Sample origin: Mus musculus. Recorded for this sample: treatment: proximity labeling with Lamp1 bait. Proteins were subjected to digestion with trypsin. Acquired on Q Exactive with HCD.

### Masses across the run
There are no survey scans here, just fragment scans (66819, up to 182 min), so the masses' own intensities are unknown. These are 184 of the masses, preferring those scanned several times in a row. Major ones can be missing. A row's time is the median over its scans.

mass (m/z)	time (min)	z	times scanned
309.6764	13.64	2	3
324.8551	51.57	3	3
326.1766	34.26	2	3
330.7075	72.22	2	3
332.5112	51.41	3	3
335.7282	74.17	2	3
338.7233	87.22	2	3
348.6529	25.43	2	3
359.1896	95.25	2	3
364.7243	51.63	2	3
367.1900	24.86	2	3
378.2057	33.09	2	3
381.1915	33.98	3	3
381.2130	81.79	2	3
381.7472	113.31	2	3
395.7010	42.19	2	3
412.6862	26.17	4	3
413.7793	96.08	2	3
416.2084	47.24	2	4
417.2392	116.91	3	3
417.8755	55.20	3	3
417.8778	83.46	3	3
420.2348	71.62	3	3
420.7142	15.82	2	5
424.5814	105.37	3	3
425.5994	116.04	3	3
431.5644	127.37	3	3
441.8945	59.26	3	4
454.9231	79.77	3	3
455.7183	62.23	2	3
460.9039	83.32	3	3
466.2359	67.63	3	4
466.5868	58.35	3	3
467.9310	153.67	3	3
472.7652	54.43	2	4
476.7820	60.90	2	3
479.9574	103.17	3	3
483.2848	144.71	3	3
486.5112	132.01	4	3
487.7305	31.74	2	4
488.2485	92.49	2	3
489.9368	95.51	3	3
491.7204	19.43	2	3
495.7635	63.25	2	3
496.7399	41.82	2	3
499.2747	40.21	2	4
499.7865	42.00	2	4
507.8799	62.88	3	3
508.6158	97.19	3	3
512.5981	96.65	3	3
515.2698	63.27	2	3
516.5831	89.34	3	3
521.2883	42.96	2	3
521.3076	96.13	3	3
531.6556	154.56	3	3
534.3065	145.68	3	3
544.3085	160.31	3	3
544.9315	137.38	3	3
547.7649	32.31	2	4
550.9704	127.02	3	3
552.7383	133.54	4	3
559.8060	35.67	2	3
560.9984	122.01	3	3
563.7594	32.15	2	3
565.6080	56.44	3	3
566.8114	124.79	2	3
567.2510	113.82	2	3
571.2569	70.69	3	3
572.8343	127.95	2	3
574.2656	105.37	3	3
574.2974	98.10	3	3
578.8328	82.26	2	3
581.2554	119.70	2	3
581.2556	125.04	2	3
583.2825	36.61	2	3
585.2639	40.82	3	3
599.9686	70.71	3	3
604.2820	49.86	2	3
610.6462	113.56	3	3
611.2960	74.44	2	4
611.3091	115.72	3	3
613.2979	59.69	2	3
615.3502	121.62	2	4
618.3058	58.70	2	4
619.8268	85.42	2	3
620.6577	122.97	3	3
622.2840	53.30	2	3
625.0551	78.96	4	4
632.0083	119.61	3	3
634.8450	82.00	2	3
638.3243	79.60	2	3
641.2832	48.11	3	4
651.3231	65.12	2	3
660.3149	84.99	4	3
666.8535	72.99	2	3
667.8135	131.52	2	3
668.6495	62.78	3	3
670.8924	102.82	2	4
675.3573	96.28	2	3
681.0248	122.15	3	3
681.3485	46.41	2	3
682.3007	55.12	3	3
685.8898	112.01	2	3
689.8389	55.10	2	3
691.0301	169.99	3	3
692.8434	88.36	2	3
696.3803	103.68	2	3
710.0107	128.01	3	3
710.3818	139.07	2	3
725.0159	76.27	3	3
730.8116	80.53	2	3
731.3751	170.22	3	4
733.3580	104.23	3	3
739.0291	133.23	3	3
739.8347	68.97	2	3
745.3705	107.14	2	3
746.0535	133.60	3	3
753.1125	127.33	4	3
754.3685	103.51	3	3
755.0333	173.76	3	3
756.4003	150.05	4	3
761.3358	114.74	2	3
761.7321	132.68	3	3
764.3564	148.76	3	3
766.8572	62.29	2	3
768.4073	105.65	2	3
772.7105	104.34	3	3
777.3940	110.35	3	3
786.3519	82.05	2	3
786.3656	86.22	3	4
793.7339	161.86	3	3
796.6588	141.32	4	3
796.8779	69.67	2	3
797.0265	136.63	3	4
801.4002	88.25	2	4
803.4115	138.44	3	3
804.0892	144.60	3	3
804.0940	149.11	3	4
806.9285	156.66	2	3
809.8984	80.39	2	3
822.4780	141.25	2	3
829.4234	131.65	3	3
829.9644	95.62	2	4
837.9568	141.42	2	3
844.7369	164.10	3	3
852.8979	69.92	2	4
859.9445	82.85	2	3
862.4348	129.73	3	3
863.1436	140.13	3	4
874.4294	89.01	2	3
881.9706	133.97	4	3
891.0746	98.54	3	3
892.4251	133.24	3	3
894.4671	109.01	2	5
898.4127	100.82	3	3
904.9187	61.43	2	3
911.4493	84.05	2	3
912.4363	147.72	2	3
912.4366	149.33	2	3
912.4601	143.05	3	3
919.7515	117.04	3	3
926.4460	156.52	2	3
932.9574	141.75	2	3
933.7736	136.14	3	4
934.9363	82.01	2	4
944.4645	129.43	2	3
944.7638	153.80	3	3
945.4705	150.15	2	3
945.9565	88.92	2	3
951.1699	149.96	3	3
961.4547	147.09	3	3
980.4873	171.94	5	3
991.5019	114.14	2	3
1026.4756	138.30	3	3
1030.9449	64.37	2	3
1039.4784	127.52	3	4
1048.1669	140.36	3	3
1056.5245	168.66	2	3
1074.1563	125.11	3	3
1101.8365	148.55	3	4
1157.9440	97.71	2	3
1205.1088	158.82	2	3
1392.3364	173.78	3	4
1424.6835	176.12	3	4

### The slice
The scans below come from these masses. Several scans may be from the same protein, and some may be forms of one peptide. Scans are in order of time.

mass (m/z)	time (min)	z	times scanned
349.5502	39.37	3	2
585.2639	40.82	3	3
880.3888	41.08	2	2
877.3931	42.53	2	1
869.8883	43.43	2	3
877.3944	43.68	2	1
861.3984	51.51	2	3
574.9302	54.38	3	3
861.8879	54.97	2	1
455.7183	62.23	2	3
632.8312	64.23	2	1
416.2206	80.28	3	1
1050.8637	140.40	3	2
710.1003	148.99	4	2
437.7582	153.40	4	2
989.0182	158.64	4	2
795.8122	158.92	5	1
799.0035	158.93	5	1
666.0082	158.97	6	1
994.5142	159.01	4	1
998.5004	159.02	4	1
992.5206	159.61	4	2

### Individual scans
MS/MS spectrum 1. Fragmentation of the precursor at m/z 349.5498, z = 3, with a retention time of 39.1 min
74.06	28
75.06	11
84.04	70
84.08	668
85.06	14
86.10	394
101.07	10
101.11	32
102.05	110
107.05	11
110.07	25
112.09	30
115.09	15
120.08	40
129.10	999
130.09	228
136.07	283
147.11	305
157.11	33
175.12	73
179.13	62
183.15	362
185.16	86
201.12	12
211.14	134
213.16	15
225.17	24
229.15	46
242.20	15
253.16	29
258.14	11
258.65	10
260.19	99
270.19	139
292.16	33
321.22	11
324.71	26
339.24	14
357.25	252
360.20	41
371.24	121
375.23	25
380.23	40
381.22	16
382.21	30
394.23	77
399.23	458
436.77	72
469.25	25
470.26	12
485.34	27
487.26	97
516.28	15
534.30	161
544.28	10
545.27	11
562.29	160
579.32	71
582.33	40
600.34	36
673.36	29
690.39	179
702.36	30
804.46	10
Explained peaks:
74.06: y_1^2+
84.04: imm E-H2O
84.08: imm K-NH3
86.10: imm L/I
101.11: imm K
102.05: imm E
112.09: imm R-NH3
129.10: y_1-H2O
130.09: y_1-NH3
136.07: imm Y
147.11: y_1
179.13: y_3^2+
183.15: internal PI-CO
211.14: internal PI
242.20: a_2
253.16: b_2-NH3
260.19: y_2
270.19: b_2
292.16: internal YK
324.71: y_5^2+
339.24: y_3-H2O
357.25: y_3
371.24: a_3
381.22: b_3-H2O
382.21: b_3-NH3
394.23: b_6^2+
399.23: b_3
436.77: y_7-H2O^2+
485.34: y_4
534.30: a_4
544.28: b_4-H2O
545.27: b_4-NH3
562.29: b_4
673.36: b_5-NH3
690.39: b_5
Sequences that fit: {"RLEYKPIK": 0.99}
From: Pyruvate carboxylase, mitochondrial (Pc, Q05920)

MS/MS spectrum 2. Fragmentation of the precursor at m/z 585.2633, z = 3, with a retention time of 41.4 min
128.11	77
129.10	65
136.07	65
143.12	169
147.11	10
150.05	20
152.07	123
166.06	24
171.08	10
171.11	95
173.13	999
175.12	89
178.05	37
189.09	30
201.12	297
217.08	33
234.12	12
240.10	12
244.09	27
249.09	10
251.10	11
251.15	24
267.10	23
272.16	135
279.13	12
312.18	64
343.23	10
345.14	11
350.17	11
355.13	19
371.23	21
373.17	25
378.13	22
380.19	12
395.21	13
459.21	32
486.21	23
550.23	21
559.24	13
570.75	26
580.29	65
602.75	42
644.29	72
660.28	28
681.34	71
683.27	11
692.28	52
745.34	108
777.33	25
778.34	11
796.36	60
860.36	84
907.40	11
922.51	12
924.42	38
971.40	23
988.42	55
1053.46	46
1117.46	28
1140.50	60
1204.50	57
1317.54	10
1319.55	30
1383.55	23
Explained peaks:
136.07: imm Y
143.12: internal VA-CO
171.11: internal VA
173.13: a_2
175.12: y_1
189.09: internal SE-CO
201.12: b_2
217.08: internal SE
244.09: internal QD
251.10: internal YS
272.16: b_3
312.18: y_2
343.23: a_4
345.14: internal SEQ
350.17: internal VYS
371.23: b_4
660.28: y_5
683.27: y_11-H2O^2+
692.28: y_11^2+
777.33: y_13^2+
1383.55: y_11
Sequences that fit: {"TVAVYSEQDTGQM(diox)HR": 0.40}
From: Pyruvate carboxylase, mitochondrial (Pc, Q05920), if the peptide is right

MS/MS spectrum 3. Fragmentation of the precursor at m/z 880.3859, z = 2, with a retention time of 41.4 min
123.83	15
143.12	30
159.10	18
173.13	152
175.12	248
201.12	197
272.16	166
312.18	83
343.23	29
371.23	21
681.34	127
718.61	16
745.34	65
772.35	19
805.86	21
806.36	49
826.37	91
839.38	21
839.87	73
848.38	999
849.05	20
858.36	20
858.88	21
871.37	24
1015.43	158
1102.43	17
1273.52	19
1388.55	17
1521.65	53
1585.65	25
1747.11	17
Explained peaks:
173.13: a_2
175.12: y_1
201.12: b_2
272.16: b_3
312.18: y_2
343.23: a_4
371.23: b_4
681.34: y_6-CH4SO
745.34: y_6
772.35: b_7
848.38: prec-CH4SO^2+
871.37: prec-H2O^2+
1015.43: b_9
1521.65: b_14-CH4SO
1585.65: b_14
Sequences that fit: {"TVAVYSEQDTGQM(ox)HR with a sodium ion in place of a proton (+21.982 Da); the site is not settled": 0.90}
From: Pyruvate carboxylase, mitochondrial (Pc, Q05920)

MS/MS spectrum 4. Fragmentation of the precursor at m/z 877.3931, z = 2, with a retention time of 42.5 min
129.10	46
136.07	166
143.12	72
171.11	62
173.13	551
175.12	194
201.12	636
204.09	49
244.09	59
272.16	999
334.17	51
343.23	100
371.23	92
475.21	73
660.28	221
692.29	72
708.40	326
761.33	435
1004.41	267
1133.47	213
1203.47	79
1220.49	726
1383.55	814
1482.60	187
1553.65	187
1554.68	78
Relative to scan 3, this peptide measures about 5.99 Da lighter. Recurring here: scan 3's b_2, b_3, b_4 and y_1.
Explained peaks:
136.07: imm Y
143.12: internal VA-CO
171.11: internal VA
173.13: a_2
175.12: y_1
201.12: b_2
244.09: internal QD
272.16: b_3
334.17: internal AVY
343.23: a_4
371.23: b_4
475.21: y_3
660.28: y_5
692.29: y_11^2+
761.33: y_6
1004.41: y_8
1133.47: y_9
1203.47: y_10-NH3
1220.49: y_10
1383.55: y_11
1553.65: y_13
Sequences that fit: {"TVAVYSEQDTGQM(diox)HR": 0.85}
From: Pyruvate carboxylase, mitochondrial (Pc, Q05920)

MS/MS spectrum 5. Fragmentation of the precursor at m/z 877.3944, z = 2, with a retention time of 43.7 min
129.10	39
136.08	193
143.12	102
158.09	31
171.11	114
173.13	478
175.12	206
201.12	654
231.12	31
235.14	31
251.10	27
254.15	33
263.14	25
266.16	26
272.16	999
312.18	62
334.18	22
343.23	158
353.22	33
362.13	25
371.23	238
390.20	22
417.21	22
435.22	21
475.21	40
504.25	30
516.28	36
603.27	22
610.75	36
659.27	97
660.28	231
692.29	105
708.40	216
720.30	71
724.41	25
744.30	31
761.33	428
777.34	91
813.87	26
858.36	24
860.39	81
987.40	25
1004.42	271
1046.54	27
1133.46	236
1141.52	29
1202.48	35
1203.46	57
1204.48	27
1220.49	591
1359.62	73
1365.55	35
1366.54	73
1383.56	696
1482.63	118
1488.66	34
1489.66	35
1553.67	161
Same precursor as scan 4. Shared peaks include that scan's y_5, y_6, y_8, y_9, y_10, y_11, y_11^2+ and y_13.
Explained peaks:
136.08: imm Y
143.12: internal VA-CO
158.09: y_1-NH3
171.11: internal VA
173.13: a_2
175.12: y_1
201.12: b_2
235.14: internal VY-CO
251.10: internal YS
254.15: b_3-H2O
263.14: internal VY
272.16: b_3
312.18: y_2
334.18: internal AVY
343.23: a_4
353.22: b_4-H2O
371.23: b_4
475.21: y_3
516.28: b_5-H2O
603.27: y_4
610.75: y_10^2+
660.28: y_5
692.29: y_11^2+
744.30: y_6-NH3
761.33: y_6
777.34: y_13^2+
858.36: y_7-H2O
987.40: y_8-NH3
1004.42: y_8
1133.46: y_9
1202.48: y_10-H2O
1203.46: y_10-NH3
1220.49: y_10
1365.55: y_11-H2O
1366.54: y_11-NH3
1383.56: y_11
1482.63: y_12
1553.67: y_13
Sequences that fit: {"TVAVYSEQDTGQM(diox)HR": 0.90}
From: Pyruvate carboxylase, mitochondrial (Pc, Q05920)

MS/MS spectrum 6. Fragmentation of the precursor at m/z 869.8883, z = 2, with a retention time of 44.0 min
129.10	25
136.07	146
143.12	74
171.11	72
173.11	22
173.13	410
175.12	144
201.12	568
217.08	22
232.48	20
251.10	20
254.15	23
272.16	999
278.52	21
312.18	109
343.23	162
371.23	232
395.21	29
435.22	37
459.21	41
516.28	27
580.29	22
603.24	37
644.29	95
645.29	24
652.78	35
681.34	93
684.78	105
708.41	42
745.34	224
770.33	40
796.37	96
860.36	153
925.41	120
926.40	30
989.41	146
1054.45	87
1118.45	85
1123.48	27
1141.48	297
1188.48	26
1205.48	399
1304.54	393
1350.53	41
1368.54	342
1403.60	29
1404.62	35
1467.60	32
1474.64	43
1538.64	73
Against scan 3, the neutral mass is about 21.00 Da lighter. Recurring here: scan 3's b_2, b_3, b_4, y_1, y_2 and y_6.
Explained peaks:
136.07: imm Y
143.12: internal VA-CO
171.11: internal VA
173.13: a_2
175.12: y_1
201.12: b_2
217.08: internal SE
251.10: internal YS
254.15: b_3-H2O
272.16: b_3
312.18: y_2
343.23: a_4
371.23: b_4
395.21: y_3-CH4SO
459.21: y_3
516.28: b_5-H2O
580.29: y_5-CH4SO
603.24: y_10^2+
644.29: y_5
652.78: y_11-CH4SO^2+
681.34: y_6-CH4SO
684.78: y_11^2+
745.34: y_6
796.37: y_7-CH4SO
860.36: y_7
925.41: y_8-CH4SO
989.41: y_8
1054.45: y_9-CH4SO
1118.45: y_9
1141.48: y_10-CH4SO
1205.48: y_10
1304.54: y_11-CH4SO
1350.53: y_11-H2O
1368.54: y_11
1467.60: y_12
1474.64: y_13-CH4SO
1538.64: y_13
Sequences that fit: {"TVAVYSEQ(deam)DTGQM(ox)HR": 0.99}
From: Pyruvate carboxylase, mitochondrial (Pc, Q05920)

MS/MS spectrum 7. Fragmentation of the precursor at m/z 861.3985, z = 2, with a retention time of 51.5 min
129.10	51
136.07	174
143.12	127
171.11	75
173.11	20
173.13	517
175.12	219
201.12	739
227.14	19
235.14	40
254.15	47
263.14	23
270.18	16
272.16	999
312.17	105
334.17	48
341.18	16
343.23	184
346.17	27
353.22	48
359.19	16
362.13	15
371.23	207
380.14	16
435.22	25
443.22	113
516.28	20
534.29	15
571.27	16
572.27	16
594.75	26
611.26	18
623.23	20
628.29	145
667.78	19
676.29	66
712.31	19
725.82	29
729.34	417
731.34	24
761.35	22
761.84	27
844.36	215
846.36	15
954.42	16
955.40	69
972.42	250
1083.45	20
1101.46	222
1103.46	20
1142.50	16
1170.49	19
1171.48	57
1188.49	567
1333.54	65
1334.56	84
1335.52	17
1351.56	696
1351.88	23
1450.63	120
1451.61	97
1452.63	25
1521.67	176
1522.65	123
Relative to scan 4, the neutral mass is about 31.99 Da lighter. Recurring here: scan 4's b_2, b_3, b_4 and y_1. Moved by the same mass: that scan's y_3 to 443.22, y_5 to 628.29, y_6 to 729.34, y_8 to 972.42, y_9 to 1101.46.
Explained peaks:
136.07: imm Y
143.12: internal VA-CO
171.11: internal VA
173.13: a_2
175.12: y_1
201.12: b_2
235.14: internal VY-CO
254.15: b_3-H2O
263.14: internal VY
270.18: internal VAV
272.16: b_3
312.17: y_2
334.17: internal AVY
343.23: a_4
353.22: b_4-H2O
362.13: internal YSE-H2O
371.23: b_4
380.14: internal YSE
443.22: y_3
516.28: b_5-H2O
534.29: b_5
571.27: y_4
594.75: y_10^2+
611.26: y_5-NH3
628.29: y_5
676.29: y_11^2+
712.31: y_6-NH3
725.82: y_12^2+
729.34: y_6
844.36: y_7
954.42: y_8-H2O
955.40: y_8-NH3
972.42: y_8
1083.45: y_9-H2O
1101.46: y_9
1170.49: y_10-H2O
1171.48: y_10-NH3
1188.49: y_10
1333.54: y_11-H2O
1351.56: y_11
1450.63: y_12
1521.67: y_13
Sequences that fit: {"TVAVYSEQDTGQMHR": 0.99}
From: Pyruvate carboxylase, mitochondrial (Pc, Q05920)

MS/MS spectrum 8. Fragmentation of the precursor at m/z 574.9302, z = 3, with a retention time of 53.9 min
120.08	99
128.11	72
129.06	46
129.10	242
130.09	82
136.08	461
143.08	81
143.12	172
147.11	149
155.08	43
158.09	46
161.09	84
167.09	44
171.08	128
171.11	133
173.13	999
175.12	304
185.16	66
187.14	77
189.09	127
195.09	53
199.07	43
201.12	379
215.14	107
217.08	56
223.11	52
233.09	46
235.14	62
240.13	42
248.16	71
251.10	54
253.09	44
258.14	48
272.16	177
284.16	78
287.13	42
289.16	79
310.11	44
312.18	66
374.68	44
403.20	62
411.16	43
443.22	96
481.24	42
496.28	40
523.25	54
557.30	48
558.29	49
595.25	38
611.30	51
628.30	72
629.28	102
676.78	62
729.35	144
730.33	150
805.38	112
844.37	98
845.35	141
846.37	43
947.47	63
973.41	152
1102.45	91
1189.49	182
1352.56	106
Explained peaks:
136.08: imm Y
143.12: internal VA-CO
158.09: y_1-NH3
171.11: internal VA
173.13: a_2
175.12: y_1
189.09: internal SE-CO
199.07: internal SE-H2O
201.12: b_2
217.08: internal SE
223.11: internal YS-CO
233.09: internal YS-H2O
251.10: internal YS
272.16: b_3
287.13: internal TGQ
312.18: y_2
443.22: y_3
595.25: y_10^2+
628.30: y_5
676.78: y_11^2+
729.35: y_6
844.37: y_7
973.41: y_8
1102.45: y_9
1189.49: y_10
1352.56: y_11
Sequences that fit: {"TVAVYSEQ(deam)DTGQMHR": 0.45, "TVAVYSEQDTGQ(deam)MHR": 0.45}
The doubt is over which residue is modified.
From: Pyruvate carboxylase, mitochondrial (Pc, Q05920)

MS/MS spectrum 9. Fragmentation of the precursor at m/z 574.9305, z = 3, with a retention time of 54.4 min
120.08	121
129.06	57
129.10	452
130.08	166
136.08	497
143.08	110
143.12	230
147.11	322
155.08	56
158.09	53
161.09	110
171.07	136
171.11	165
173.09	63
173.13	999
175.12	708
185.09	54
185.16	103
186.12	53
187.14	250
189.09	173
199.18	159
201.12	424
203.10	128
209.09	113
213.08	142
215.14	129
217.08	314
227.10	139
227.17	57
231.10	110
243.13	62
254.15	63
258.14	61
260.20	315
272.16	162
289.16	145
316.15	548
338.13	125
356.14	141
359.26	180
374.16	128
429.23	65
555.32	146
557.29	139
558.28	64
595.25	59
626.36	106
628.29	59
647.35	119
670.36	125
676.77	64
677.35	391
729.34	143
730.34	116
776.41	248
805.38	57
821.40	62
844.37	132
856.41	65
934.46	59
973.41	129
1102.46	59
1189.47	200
Against scan 7, the neutral mass is about 0.99 Da heavier. Recurring here: that scan's b_2, b_3, y_1, y_5, y_6 and y_7. Moved by the same mass, divided by the ion's charge: that scan's y_8 to 973.41, y_9 to 1102.46, y_10 to 1189.47, y_10^2+ to 595.25, y_11^2+ to 676.77.
Explained peaks:
136.08: imm Y
158.09: y_1-NH3
173.13: a_2
175.12: y_1
201.12: b_2
254.15: b_3-H2O
272.16: b_3
595.25: y_10^2+
628.29: y_5
676.77: y_11^2+
729.34: y_6
844.37: y_7
973.41: y_8
1102.46: y_9
1189.47: y_10
Sequences that fit: {"TVAVYSEQ(deam)DTGQMHR": 0.99}
From: Pyruvate carboxylase, mitochondrial (Pc, Q05920)

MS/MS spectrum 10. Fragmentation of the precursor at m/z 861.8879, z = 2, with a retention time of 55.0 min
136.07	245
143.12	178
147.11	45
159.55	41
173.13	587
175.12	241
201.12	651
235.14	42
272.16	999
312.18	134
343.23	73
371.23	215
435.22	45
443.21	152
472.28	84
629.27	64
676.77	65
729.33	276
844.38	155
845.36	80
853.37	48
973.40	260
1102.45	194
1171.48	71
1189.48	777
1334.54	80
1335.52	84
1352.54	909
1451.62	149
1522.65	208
Same neutral mass as scan 9, at another charge. The peaks in common include scan 9's b_3, y_1, y_6, y_7, y_8, y_9, y_10 and y_11^2+.
Explained peaks:
136.07: imm Y
173.13: a_2
175.12: y_1
201.12: b_2
272.16: b_3
312.18: y_2
343.23: a_4
371.23: b_4
443.21: y_3
676.77: y_11^2+
729.33: y_6
844.38: y_7
853.37: prec-NH3^2+
973.40: y_8
1102.45: y_9
1171.48: y_10-H2O
1189.48: y_10
1334.54: y_11-H2O
1335.52: y_11-NH3
1352.54: y_11
1451.62: y_12
1522.65: y_13
Sequences that fit: {"TVAVYSEQ(deam)DTGQMHR": 0.85, "TVAVYSEQDTGQ(deam)MHR": 0.10}
The doubt is over which residue is modified.
From: Pyruvate carboxylase, mitochondrial (Pc, Q05920)

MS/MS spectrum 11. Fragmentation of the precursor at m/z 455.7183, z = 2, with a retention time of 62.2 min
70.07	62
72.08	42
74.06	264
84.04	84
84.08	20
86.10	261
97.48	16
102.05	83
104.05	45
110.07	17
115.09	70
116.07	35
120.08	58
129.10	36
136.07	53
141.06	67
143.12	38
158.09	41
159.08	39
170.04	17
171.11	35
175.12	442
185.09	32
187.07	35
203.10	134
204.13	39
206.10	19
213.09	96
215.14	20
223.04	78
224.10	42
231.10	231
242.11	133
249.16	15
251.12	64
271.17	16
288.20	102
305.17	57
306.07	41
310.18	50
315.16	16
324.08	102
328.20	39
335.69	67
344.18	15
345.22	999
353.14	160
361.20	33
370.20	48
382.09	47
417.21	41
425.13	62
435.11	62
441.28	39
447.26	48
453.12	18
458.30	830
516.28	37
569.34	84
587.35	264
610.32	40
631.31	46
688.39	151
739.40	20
Explained peaks:
74.06: imm T
84.04: imm E-H2O
86.10: imm L/I
102.05: imm E
143.12: internal LG-CO
158.09: y_1-NH3
171.11: internal LG
175.12: y_1
203.10: internal TE-CO
213.09: internal TE-H2O
223.04: b_2
231.10: internal TE
271.17: y_2-NH3
288.20: y_2
306.07: b_3-H2O
324.08: b_3
328.20: y_3-NH3
335.69: y_6-H2O^2+
344.18: internal TEL
345.22: y_3
382.09: internal C(triox)TE
425.13: a_4
435.11: b_4-H2O
441.28: y_4-NH3
453.12: b_4
458.30: y_4
569.34: y_5-H2O
587.35: y_5
688.39: y_6
Sequences that fit: {"AC(triox)TELGIR": 0.90}
From: Pyruvate carboxylase, mitochondrial (Pc, Q05920)

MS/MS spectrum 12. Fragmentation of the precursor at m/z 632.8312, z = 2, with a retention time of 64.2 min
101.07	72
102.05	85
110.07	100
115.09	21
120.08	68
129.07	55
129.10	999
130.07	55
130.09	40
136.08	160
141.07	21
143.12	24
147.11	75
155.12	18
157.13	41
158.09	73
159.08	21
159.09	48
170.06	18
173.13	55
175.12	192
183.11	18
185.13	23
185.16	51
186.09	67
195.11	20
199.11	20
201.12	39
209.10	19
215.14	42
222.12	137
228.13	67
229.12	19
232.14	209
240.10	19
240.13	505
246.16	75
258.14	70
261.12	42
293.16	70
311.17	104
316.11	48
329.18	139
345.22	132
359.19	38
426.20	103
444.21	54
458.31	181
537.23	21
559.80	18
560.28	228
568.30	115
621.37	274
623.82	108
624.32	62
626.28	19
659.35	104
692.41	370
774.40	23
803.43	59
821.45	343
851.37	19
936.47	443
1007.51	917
Explained peaks:
102.05: a_1
136.08: imm Y
158.09: y_1-NH3
175.12: y_1
232.14: y_2
240.13: b_2-H2O
258.14: b_2
311.17: b_3-H2O
316.11: internal ADE
329.18: b_3
345.22: y_3
426.20: b_4-H2O
444.21: b_4
458.31: y_4
559.80: y_10-NH3^2+
568.30: y_10^2+
621.37: y_5
623.82: prec-H2O^2+
624.32: prec-NH3^2+
626.28: b_6-H2O
692.41: y_6
803.43: y_7-H2O
821.45: y_7
936.47: y_8
1007.51: y_9
Sequences that fit: {"Q(deam)KADEAYLIGR": 0.99}
From: Pyruvate carboxylase, mitochondrial (Pc, Q05920)

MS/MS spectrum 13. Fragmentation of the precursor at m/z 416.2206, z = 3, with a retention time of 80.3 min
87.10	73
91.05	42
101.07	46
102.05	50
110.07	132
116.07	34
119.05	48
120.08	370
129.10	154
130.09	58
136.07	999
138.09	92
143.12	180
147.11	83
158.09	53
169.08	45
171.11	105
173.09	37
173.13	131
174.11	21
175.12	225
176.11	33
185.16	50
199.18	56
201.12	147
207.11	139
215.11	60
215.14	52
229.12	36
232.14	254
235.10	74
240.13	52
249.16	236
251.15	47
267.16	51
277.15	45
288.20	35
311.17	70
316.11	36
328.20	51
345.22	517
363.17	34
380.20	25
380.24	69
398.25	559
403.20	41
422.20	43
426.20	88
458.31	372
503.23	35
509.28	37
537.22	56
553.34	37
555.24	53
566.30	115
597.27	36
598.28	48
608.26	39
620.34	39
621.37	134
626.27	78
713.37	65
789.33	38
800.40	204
Relative to scan 12, the neutral mass is about 18.01 Da lighter. Recurring here: scan 12's y_1, y_2, y_3, y_4 and y_5. Moved by the same mass: scan 12's b_2 to 240.13, b_3 to 311.17, b_4 to 426.20.
Explained peaks:
102.05: imm E
136.07: imm Y
143.12: internal IG-CO
158.09: y_1-NH3
171.11: internal IG
175.12: y_1
207.11: internal AY-CO
215.11: y_2-NH3
232.14: y_2
235.10: internal AY
240.13: b_2
249.16: internal YL-CO
277.15: internal YL
311.17: b_3
316.11: internal ADE
328.20: y_3-NH3
345.22: y_3
426.20: b_4
458.31: y_4
537.22: b_5-H2O
555.24: b_5
598.28: a_6
608.26: b_6-H2O
621.37: y_5
626.27: b_6
789.33: b_7
Sequences that fit: {"Q(-nh3)KADEAYLIGR": 0.65}
From: Pyruvate carboxylase, mitochondrial (Pc, Q05920), if the peptide is right

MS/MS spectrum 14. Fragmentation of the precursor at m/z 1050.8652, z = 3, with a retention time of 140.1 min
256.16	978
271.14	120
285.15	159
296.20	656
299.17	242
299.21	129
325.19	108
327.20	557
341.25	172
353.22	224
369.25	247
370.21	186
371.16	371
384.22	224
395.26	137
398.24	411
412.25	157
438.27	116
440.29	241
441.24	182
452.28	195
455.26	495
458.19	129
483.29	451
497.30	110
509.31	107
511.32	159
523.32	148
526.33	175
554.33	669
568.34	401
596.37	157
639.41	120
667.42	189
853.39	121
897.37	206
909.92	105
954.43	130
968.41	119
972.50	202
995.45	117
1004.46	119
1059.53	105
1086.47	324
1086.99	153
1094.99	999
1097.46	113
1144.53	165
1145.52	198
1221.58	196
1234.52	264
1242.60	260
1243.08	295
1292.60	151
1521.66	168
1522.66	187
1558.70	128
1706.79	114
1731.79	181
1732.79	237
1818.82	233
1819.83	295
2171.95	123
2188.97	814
Explained peaks:
256.16: b_3
296.20: internal VPV
299.17: internal AAGV
325.19: internal AGVP
327.20: internal AIAA
341.25: a_4
353.22: internal GVPV
369.25: b_4
371.16: internal PGTD
395.26: internal VPVV
440.29: b_5
458.19: internal PGTDS
511.32: b_6
568.34: b_7
639.41: a_8
667.42: b_8
897.37: y_7
909.92: y_16^2+
968.41: y_8
1086.47: y_20-NH3^2+
1094.99: y_20^2+
1097.46: y_9
1144.53: y_21^2+
1234.52: y_10
1242.60: y_23^2+
1521.66: y_13
1522.66: y_13 isotope
1731.79: y_15
1732.79: y_15 isotope
1818.82: y_16
1819.83: y_16 isotope
2171.95: y_20-NH3
2188.97: y_20
Sequences that fit: {"AIAIAAGVPVVPGTDSPISSLHEAHEFSNTY": 0.99}
From: a variant or close relative of Pyruvate carboxylase, mitochondrial (Pc, Q05920)

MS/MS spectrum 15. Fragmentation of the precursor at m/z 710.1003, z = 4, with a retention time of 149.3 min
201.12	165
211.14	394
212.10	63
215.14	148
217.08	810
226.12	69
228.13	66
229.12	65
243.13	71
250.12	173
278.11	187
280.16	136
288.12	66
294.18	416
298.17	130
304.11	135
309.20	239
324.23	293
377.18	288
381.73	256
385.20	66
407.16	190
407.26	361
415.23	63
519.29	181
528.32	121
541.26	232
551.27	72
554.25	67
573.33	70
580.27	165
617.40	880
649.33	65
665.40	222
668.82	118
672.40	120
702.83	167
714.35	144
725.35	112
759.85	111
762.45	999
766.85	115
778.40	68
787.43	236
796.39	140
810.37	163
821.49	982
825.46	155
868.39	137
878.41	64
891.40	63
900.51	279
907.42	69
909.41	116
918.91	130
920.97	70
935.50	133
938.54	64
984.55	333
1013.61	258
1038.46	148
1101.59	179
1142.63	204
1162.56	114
Explained peaks:
217.08: b_2
280.16: internal SPI-H2O
294.18: y_2
298.17: internal SPI
304.11: b_3
309.20: y_5^2+
324.23: internal PII
385.20: internal SPIS
407.26: y_3
415.23: internal GFPI
617.40: y_5
821.49: y_7
918.91: b_17-NH3^2+
984.55: y_8
1162.56: y_20^2+
Sequences that fit: {"TDSPISSLHEAHEFSNTYGFPIIFK": 0.90}
From: a variant or close relative of Pyruvate carboxylase, mitochondrial (Pc, Q05920)

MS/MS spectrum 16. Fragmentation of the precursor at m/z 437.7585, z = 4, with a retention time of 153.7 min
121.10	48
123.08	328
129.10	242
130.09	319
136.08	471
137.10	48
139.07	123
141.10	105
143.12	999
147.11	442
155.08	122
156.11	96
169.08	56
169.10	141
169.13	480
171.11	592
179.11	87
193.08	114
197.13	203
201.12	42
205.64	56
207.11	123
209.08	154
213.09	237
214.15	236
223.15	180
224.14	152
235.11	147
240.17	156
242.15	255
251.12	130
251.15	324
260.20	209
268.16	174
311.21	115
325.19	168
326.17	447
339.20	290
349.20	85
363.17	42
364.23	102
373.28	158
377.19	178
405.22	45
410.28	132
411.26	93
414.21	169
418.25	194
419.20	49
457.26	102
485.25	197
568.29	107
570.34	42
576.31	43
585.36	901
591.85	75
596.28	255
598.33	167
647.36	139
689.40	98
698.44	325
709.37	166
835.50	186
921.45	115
Explained peaks:
129.10: y_1-H2O
130.09: y_1-NH3
136.08: imm Y
141.10: internal AP-CO
143.12: a_2
147.11: y_1
169.10: internal AP
169.13: internal PV-CO
171.11: b_2
197.13: internal PV
207.11: internal AY-CO
213.09: internal PD
214.15: a_3
223.15: internal LH-CO
224.14: b_3-H2O
235.11: internal AY
242.15: b_3
251.15: internal LH
260.20: y_2
268.16: internal APV
311.21: a_4
325.19: internal PVQ
326.17: internal IPD
339.20: b_4
364.23: internal LHI
373.28: y_3
414.21: internal YLH
418.25: y_7^2+
485.25: internal AYLH
585.36: y_5
647.36: y_11-NH3^2+
698.44: y_6
835.50: y_7
Sequences that fit: {"GLAPVQAYLHIPDIIK": 0.99}
From: Pyruvate carboxylase, mitochondrial (Pc, Q05920)

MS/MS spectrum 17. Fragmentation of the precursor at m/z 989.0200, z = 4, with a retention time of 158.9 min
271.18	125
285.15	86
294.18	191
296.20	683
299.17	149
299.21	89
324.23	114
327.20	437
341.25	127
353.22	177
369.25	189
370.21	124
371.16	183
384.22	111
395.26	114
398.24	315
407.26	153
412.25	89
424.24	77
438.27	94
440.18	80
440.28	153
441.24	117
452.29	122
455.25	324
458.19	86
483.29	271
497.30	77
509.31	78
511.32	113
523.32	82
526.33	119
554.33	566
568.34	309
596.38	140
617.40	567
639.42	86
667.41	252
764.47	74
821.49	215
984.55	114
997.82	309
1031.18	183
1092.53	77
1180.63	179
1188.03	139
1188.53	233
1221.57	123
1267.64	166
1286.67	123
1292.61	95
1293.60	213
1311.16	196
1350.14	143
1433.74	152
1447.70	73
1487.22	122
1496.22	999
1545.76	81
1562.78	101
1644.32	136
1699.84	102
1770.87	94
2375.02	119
Compared with scan 14, the neutral mass is about 802.48 Da heavier. Shared peaks include that scan's b_4, b_5, b_6, b_7 and b_8. Shifted by that mass, divided by the ion's charge: that scan's y_7 to 1699.84 (y_14 here), y_8 to 1770.87 (y_15 here), y_16^2+ to 1311.16 (y_23^2+ here), y_20^2+ to 1496.22 (y_27^2+ here), y_21^2+ to 1545.76 (y_28^2+ here).
Explained peaks:
294.18: y_2
296.20: internal VPV
299.17: internal AAGV
324.23: internal PII
327.20: internal AIAA
341.25: a_4
353.22: internal GVPV
369.25: b_4
371.16: internal PGTD
395.26: internal VPVV
407.26: y_3
440.28: b_5
458.19: internal PGTDS
511.32: b_6
568.34: b_7
617.40: y_5
639.42: a_8
667.41: b_8
821.49: y_7
984.55: y_8
997.82: y_27^3+
1267.64: y_22^2+
1286.67: y_11
1311.16: y_23^2+
1433.74: y_12
1447.70: y_26^2+
1487.22: y_27-H2O^2+
1496.22: y_27^2+
1545.76: y_28^2+
1562.78: y_13
1699.84: y_14
1770.87: y_15
Sequences that fit: {"AIAIAAGVPVVPGTDSPISSLHEAHEFSNTYGFPIIFK": 0.99}
From: a variant or close relative of Pyruvate carboxylase, mitochondrial (Pc, Q05920)

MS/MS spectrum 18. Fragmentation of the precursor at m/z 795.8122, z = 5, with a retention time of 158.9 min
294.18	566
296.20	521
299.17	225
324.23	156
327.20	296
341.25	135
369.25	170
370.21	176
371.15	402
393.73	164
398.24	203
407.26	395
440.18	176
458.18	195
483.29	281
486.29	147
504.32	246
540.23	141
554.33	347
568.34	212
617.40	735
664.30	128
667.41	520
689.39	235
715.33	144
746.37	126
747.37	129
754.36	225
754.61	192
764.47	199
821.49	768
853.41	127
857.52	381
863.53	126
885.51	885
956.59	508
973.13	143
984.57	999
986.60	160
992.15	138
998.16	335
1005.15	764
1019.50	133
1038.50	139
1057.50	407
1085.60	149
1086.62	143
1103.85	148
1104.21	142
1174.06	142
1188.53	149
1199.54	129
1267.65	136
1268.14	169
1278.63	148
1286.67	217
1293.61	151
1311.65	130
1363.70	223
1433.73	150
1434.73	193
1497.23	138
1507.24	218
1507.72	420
Explained peaks:
294.18: y_2
296.20: internal VPV
299.17: internal AAGV
324.23: internal PII
327.20: internal AIAA
341.25: a_4
369.25: b_4
371.15: internal PGTD
407.26: y_3
458.18: internal PGTDS
568.34: b_7
617.40: y_5
667.41: b_8
764.47: b_9
821.49: y_7
863.53: b_10
1005.15: y_27^3+
1085.60: y_9
1278.63: y_22^2+
1286.67: y_11
1433.73: y_12
1434.73: y_12 isotope
1507.24: y_27^2+
Sequences that fit: {"AIAIAAGVPVVPGTDSPISSLHEAHEFSNTYGFPIIFK and a sodium ion in place of a proton (+21.982 Da), position not fixed by the fragments": 0.40}
From: a variant or close relative of Pyruvate carboxylase, mitochondrial (Pc, Q05920), if the peptide is right

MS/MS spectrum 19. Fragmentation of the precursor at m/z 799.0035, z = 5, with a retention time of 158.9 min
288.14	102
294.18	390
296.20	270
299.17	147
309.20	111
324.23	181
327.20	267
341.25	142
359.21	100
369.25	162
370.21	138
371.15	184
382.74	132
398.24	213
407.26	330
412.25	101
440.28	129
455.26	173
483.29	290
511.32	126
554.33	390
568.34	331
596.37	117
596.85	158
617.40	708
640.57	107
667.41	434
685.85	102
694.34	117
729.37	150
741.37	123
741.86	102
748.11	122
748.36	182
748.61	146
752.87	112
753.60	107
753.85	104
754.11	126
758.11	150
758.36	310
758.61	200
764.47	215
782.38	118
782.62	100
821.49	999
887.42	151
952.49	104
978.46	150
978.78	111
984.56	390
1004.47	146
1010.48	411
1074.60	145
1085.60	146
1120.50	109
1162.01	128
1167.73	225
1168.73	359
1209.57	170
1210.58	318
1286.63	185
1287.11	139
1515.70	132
Explained peaks:
294.18: y_2
296.20: internal VPV
299.17: internal AAGV
309.20: y_5^2+
324.23: internal PII
327.20: internal AIAA
341.25: a_4
369.25: b_4
371.15: internal PGTD
382.74: y_6^2+
407.26: y_3
440.28: b_5
511.32: b_6
568.34: b_7
617.40: y_5
667.41: b_8
764.47: b_9
821.49: y_7
1010.48: y_27^3+
1085.60: y_9
Sequences that fit: {"AIAIAAGVPVVPGTDSPISSLHEAHEFSNTYGFPIIFK plus a calcium ion in place of two protons (+37.947 Da), site not determined": 0.40}
From: a variant or close relative of Pyruvate carboxylase, mitochondrial (Pc, Q05920), if the peptide is right

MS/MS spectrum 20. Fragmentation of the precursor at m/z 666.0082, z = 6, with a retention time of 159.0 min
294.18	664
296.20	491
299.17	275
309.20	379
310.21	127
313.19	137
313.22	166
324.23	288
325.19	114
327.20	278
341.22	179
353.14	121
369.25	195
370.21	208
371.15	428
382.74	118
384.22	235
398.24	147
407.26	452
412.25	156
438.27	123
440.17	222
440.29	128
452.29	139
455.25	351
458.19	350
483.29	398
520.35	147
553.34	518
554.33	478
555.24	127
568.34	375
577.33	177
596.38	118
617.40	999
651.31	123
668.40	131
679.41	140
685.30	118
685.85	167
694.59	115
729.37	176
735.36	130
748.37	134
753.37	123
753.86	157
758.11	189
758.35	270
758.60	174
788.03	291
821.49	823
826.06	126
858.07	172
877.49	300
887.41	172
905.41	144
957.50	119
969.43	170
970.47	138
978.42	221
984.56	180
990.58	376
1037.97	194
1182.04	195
Explained peaks:
294.18: y_2
296.20: internal VPV
299.17: internal AAGV
309.20: y_5^2+
313.19: internal IAAG
324.23: internal PII
325.19: internal AGVP
327.20: internal AIAA
369.25: b_4
371.15: internal PGTD
382.74: y_6^2+
407.26: y_3
440.29: b_5
458.19: internal PGTDS
520.35: y_4
555.24: internal PGTDSP
568.34: b_7
617.40: y_5
788.03: y_20^3+
821.49: y_7
858.07: y_22^3+
984.56: y_8
1037.97: y_17^2+
Sequences that fit: {"AIAIAAGVPVVPGTDSPISSLHEAHEFSNTYGFPIIFK and a potassium ion in place of a proton (+37.956 Da), position not fixed by the fragments": 0.40}
From: a variant or close relative of Pyruvate carboxylase, mitochondrial (Pc, Q05920), if the peptide is right

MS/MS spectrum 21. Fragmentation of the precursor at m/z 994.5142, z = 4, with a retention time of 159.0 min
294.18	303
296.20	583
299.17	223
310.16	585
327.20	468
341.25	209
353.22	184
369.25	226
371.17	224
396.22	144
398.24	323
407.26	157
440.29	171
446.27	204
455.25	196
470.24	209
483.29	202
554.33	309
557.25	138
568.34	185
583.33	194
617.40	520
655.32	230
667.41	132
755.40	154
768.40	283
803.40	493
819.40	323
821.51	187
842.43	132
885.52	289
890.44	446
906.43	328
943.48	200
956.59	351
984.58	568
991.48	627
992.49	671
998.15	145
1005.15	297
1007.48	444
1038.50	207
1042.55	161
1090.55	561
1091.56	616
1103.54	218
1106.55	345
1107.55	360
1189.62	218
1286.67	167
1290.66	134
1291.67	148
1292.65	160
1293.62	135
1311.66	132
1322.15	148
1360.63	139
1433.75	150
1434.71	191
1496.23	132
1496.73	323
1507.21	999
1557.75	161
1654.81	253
Explained peaks:
294.18: y_2
296.20: internal VPV
299.17: internal AAGV
327.20: internal AIAA
341.25: a_4
353.22: internal GVPV
369.25: b_4
407.26: y_3
440.29: b_5
568.34: b_7
617.40: y_5
667.41: b_8
1005.15: y_27^3+
1103.54: y_30^3+
1286.67: y_11
1433.75: y_12
1496.23: b_30^2+
1496.73: b_30^2+ isotope
1507.21: y_27^2+
1654.81: y_30^2+
Sequences that fit: {"AIAIAAGVPVVPGTDSPISSLHEAHEFSNTYGFPIIFK + a sodium ion in place of a proton (+21.982 Da) (site open)": 0.40}
From: a variant or close relative of Pyruvate carboxylase, mitochondrial (Pc, Q05920), if the peptide is right

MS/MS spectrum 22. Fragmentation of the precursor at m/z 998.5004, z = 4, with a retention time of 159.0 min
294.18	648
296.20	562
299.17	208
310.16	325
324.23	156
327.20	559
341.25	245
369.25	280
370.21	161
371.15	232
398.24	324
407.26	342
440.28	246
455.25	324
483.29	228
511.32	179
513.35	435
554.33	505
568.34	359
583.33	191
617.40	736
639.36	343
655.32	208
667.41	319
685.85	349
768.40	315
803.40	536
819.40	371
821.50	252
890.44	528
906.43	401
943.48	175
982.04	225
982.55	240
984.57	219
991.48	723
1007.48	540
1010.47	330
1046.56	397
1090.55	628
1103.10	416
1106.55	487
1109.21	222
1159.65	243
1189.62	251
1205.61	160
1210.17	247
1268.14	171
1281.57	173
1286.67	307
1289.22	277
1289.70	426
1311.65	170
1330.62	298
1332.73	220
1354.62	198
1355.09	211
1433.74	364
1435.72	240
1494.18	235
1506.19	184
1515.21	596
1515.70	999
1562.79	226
Explained peaks:
294.18: y_2
296.20: internal VPV
299.17: internal AAGV
324.23: internal PII
327.20: internal AIAA
341.25: a_4
369.25: b_4
407.26: y_3
440.28: b_5
511.32: b_6
568.34: b_7
617.40: y_5
667.41: b_8
821.50: y_7
984.57: y_8
1010.47: y_27^3+
1286.67: y_11
1433.74: y_12
1506.19: y_27-H2O^2+
1515.21: y_27^2+
1562.79: y_13
Sequences that fit: {"AIAIAAGVPVVPGTDSPISSLHEAHEFSNTYGFPIIFK and a calcium ion in place of two protons (+37.947 Da), position not fixed by the fragments": 0.40}
From: a variant or close relative of Pyruvate carboxylase, mitochondrial (Pc, Q05920), if the peptide is right

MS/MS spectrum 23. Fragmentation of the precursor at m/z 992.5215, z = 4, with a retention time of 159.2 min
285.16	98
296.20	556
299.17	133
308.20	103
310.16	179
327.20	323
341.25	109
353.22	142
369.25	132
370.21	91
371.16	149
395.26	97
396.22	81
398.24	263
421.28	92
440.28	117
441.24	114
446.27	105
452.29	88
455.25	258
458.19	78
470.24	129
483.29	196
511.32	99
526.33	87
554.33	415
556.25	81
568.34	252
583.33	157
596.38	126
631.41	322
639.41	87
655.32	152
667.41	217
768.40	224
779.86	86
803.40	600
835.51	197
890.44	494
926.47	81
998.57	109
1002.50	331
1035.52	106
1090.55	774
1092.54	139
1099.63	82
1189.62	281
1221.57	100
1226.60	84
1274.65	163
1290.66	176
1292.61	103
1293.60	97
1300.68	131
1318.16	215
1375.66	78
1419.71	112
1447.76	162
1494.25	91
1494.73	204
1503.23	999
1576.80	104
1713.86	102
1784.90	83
Explained peaks: none
Sequences that fit: no confident match

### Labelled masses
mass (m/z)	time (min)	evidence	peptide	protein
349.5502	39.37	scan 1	RLEYKPIK	Pc
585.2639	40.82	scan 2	TVAVYSEQDTGQM(diox)HR (only a guess)	Pc, if the peptide is right
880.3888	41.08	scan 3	TVAVYSEQDTGQM(ox)HR with a sodium ion in place of a proton (+21.982 Da) (unlocalised)	Pc
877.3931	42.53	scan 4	TVAVYSEQDTGQM(diox)HR	Pc
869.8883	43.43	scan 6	TVAVYSEQ(deam)DTGQM(ox)HR	Pc
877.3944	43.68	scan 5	TVAVYSEQDTGQM(diox)HR	Pc
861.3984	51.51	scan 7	TVAVYSEQDTGQMHR	Pc
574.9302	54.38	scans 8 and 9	TVAVYSEQ(deam)DTGQMHR	Pc
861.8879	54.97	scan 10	TVAVYSEQ(deam)DTGQMHR (site uncertain)	Pc
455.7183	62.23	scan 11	AC(triox)TELGIR	Pc
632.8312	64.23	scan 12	Q(deam)KADEAYLIGR	Pc
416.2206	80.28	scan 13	Q(-nh3)KADEAYLIGR (uncertain)	Pc, if the peptide is right
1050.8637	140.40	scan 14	AIAIAAGVPVVPGTDSPISSLHEAHEFSNTY	a variant or close relative of Pc
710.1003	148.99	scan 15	TDSPISSLHEAHEFSNTYGFPIIFK	a variant or close relative of Pc
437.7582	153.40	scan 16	GLAPVQAYLHIPDIIK	Pc
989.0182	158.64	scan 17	AIAIAAGVPVVPGTDSPISSLHEAHEFSNTYGFPIIFK	a variant or close relative of Pc
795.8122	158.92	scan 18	AIAIAAGVPVVPGTDSPISSLHEAHEFSNTYGFPIIFK + a sodium ion in place of a proton (+21.982 Da) (site open) (only a guess)	a variant or close relative of Pc, if the peptide is right
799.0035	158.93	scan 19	AIAIAAGVPVVPGTDSPISSLHEAHEFSNTYGFPIIFK with a calcium ion in place of two protons (+37.947 Da); the site is not settled (only a guess)	a variant or close relative of Pc, if the peptide is right
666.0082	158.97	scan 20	AIAIAAGVPVVPGTDSPISSLHEAHEFSNTYGFPIIFK + a potassium ion in place of a proton (+37.956 Da) (site open) (only a guess)	a variant or close relative of Pc, if the peptide is right
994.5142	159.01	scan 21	AIAIAAGVPVVPGTDSPISSLHEAHEFSNTYGFPIIFK with a sodium ion in place of a proton (+21.982 Da); the site is not settled (only a guess)	a variant or close relative of Pc, if the peptide is right
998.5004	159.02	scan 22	AIAIAAGVPVVPGTDSPISSLHEAHEFSNTYGFPIIFK and a calcium ion in place of two protons (+37.947 Da), position not fixed by the fragments (only a guess)	a variant or close relative of Pc, if the peptide is right
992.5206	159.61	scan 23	not assigned	-

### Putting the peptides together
- Scans 1, 3, 4, 5, 6, 7, 8, 9, 10, 11, 12, 14, 15, 16 and 17: 8 peptides of Pyruvate carboxylase, mitochondrial (Pc, Q05920) or of its close relatives. Scans 2, 13, 18, 19, 20, 21 and 22 may belong here too.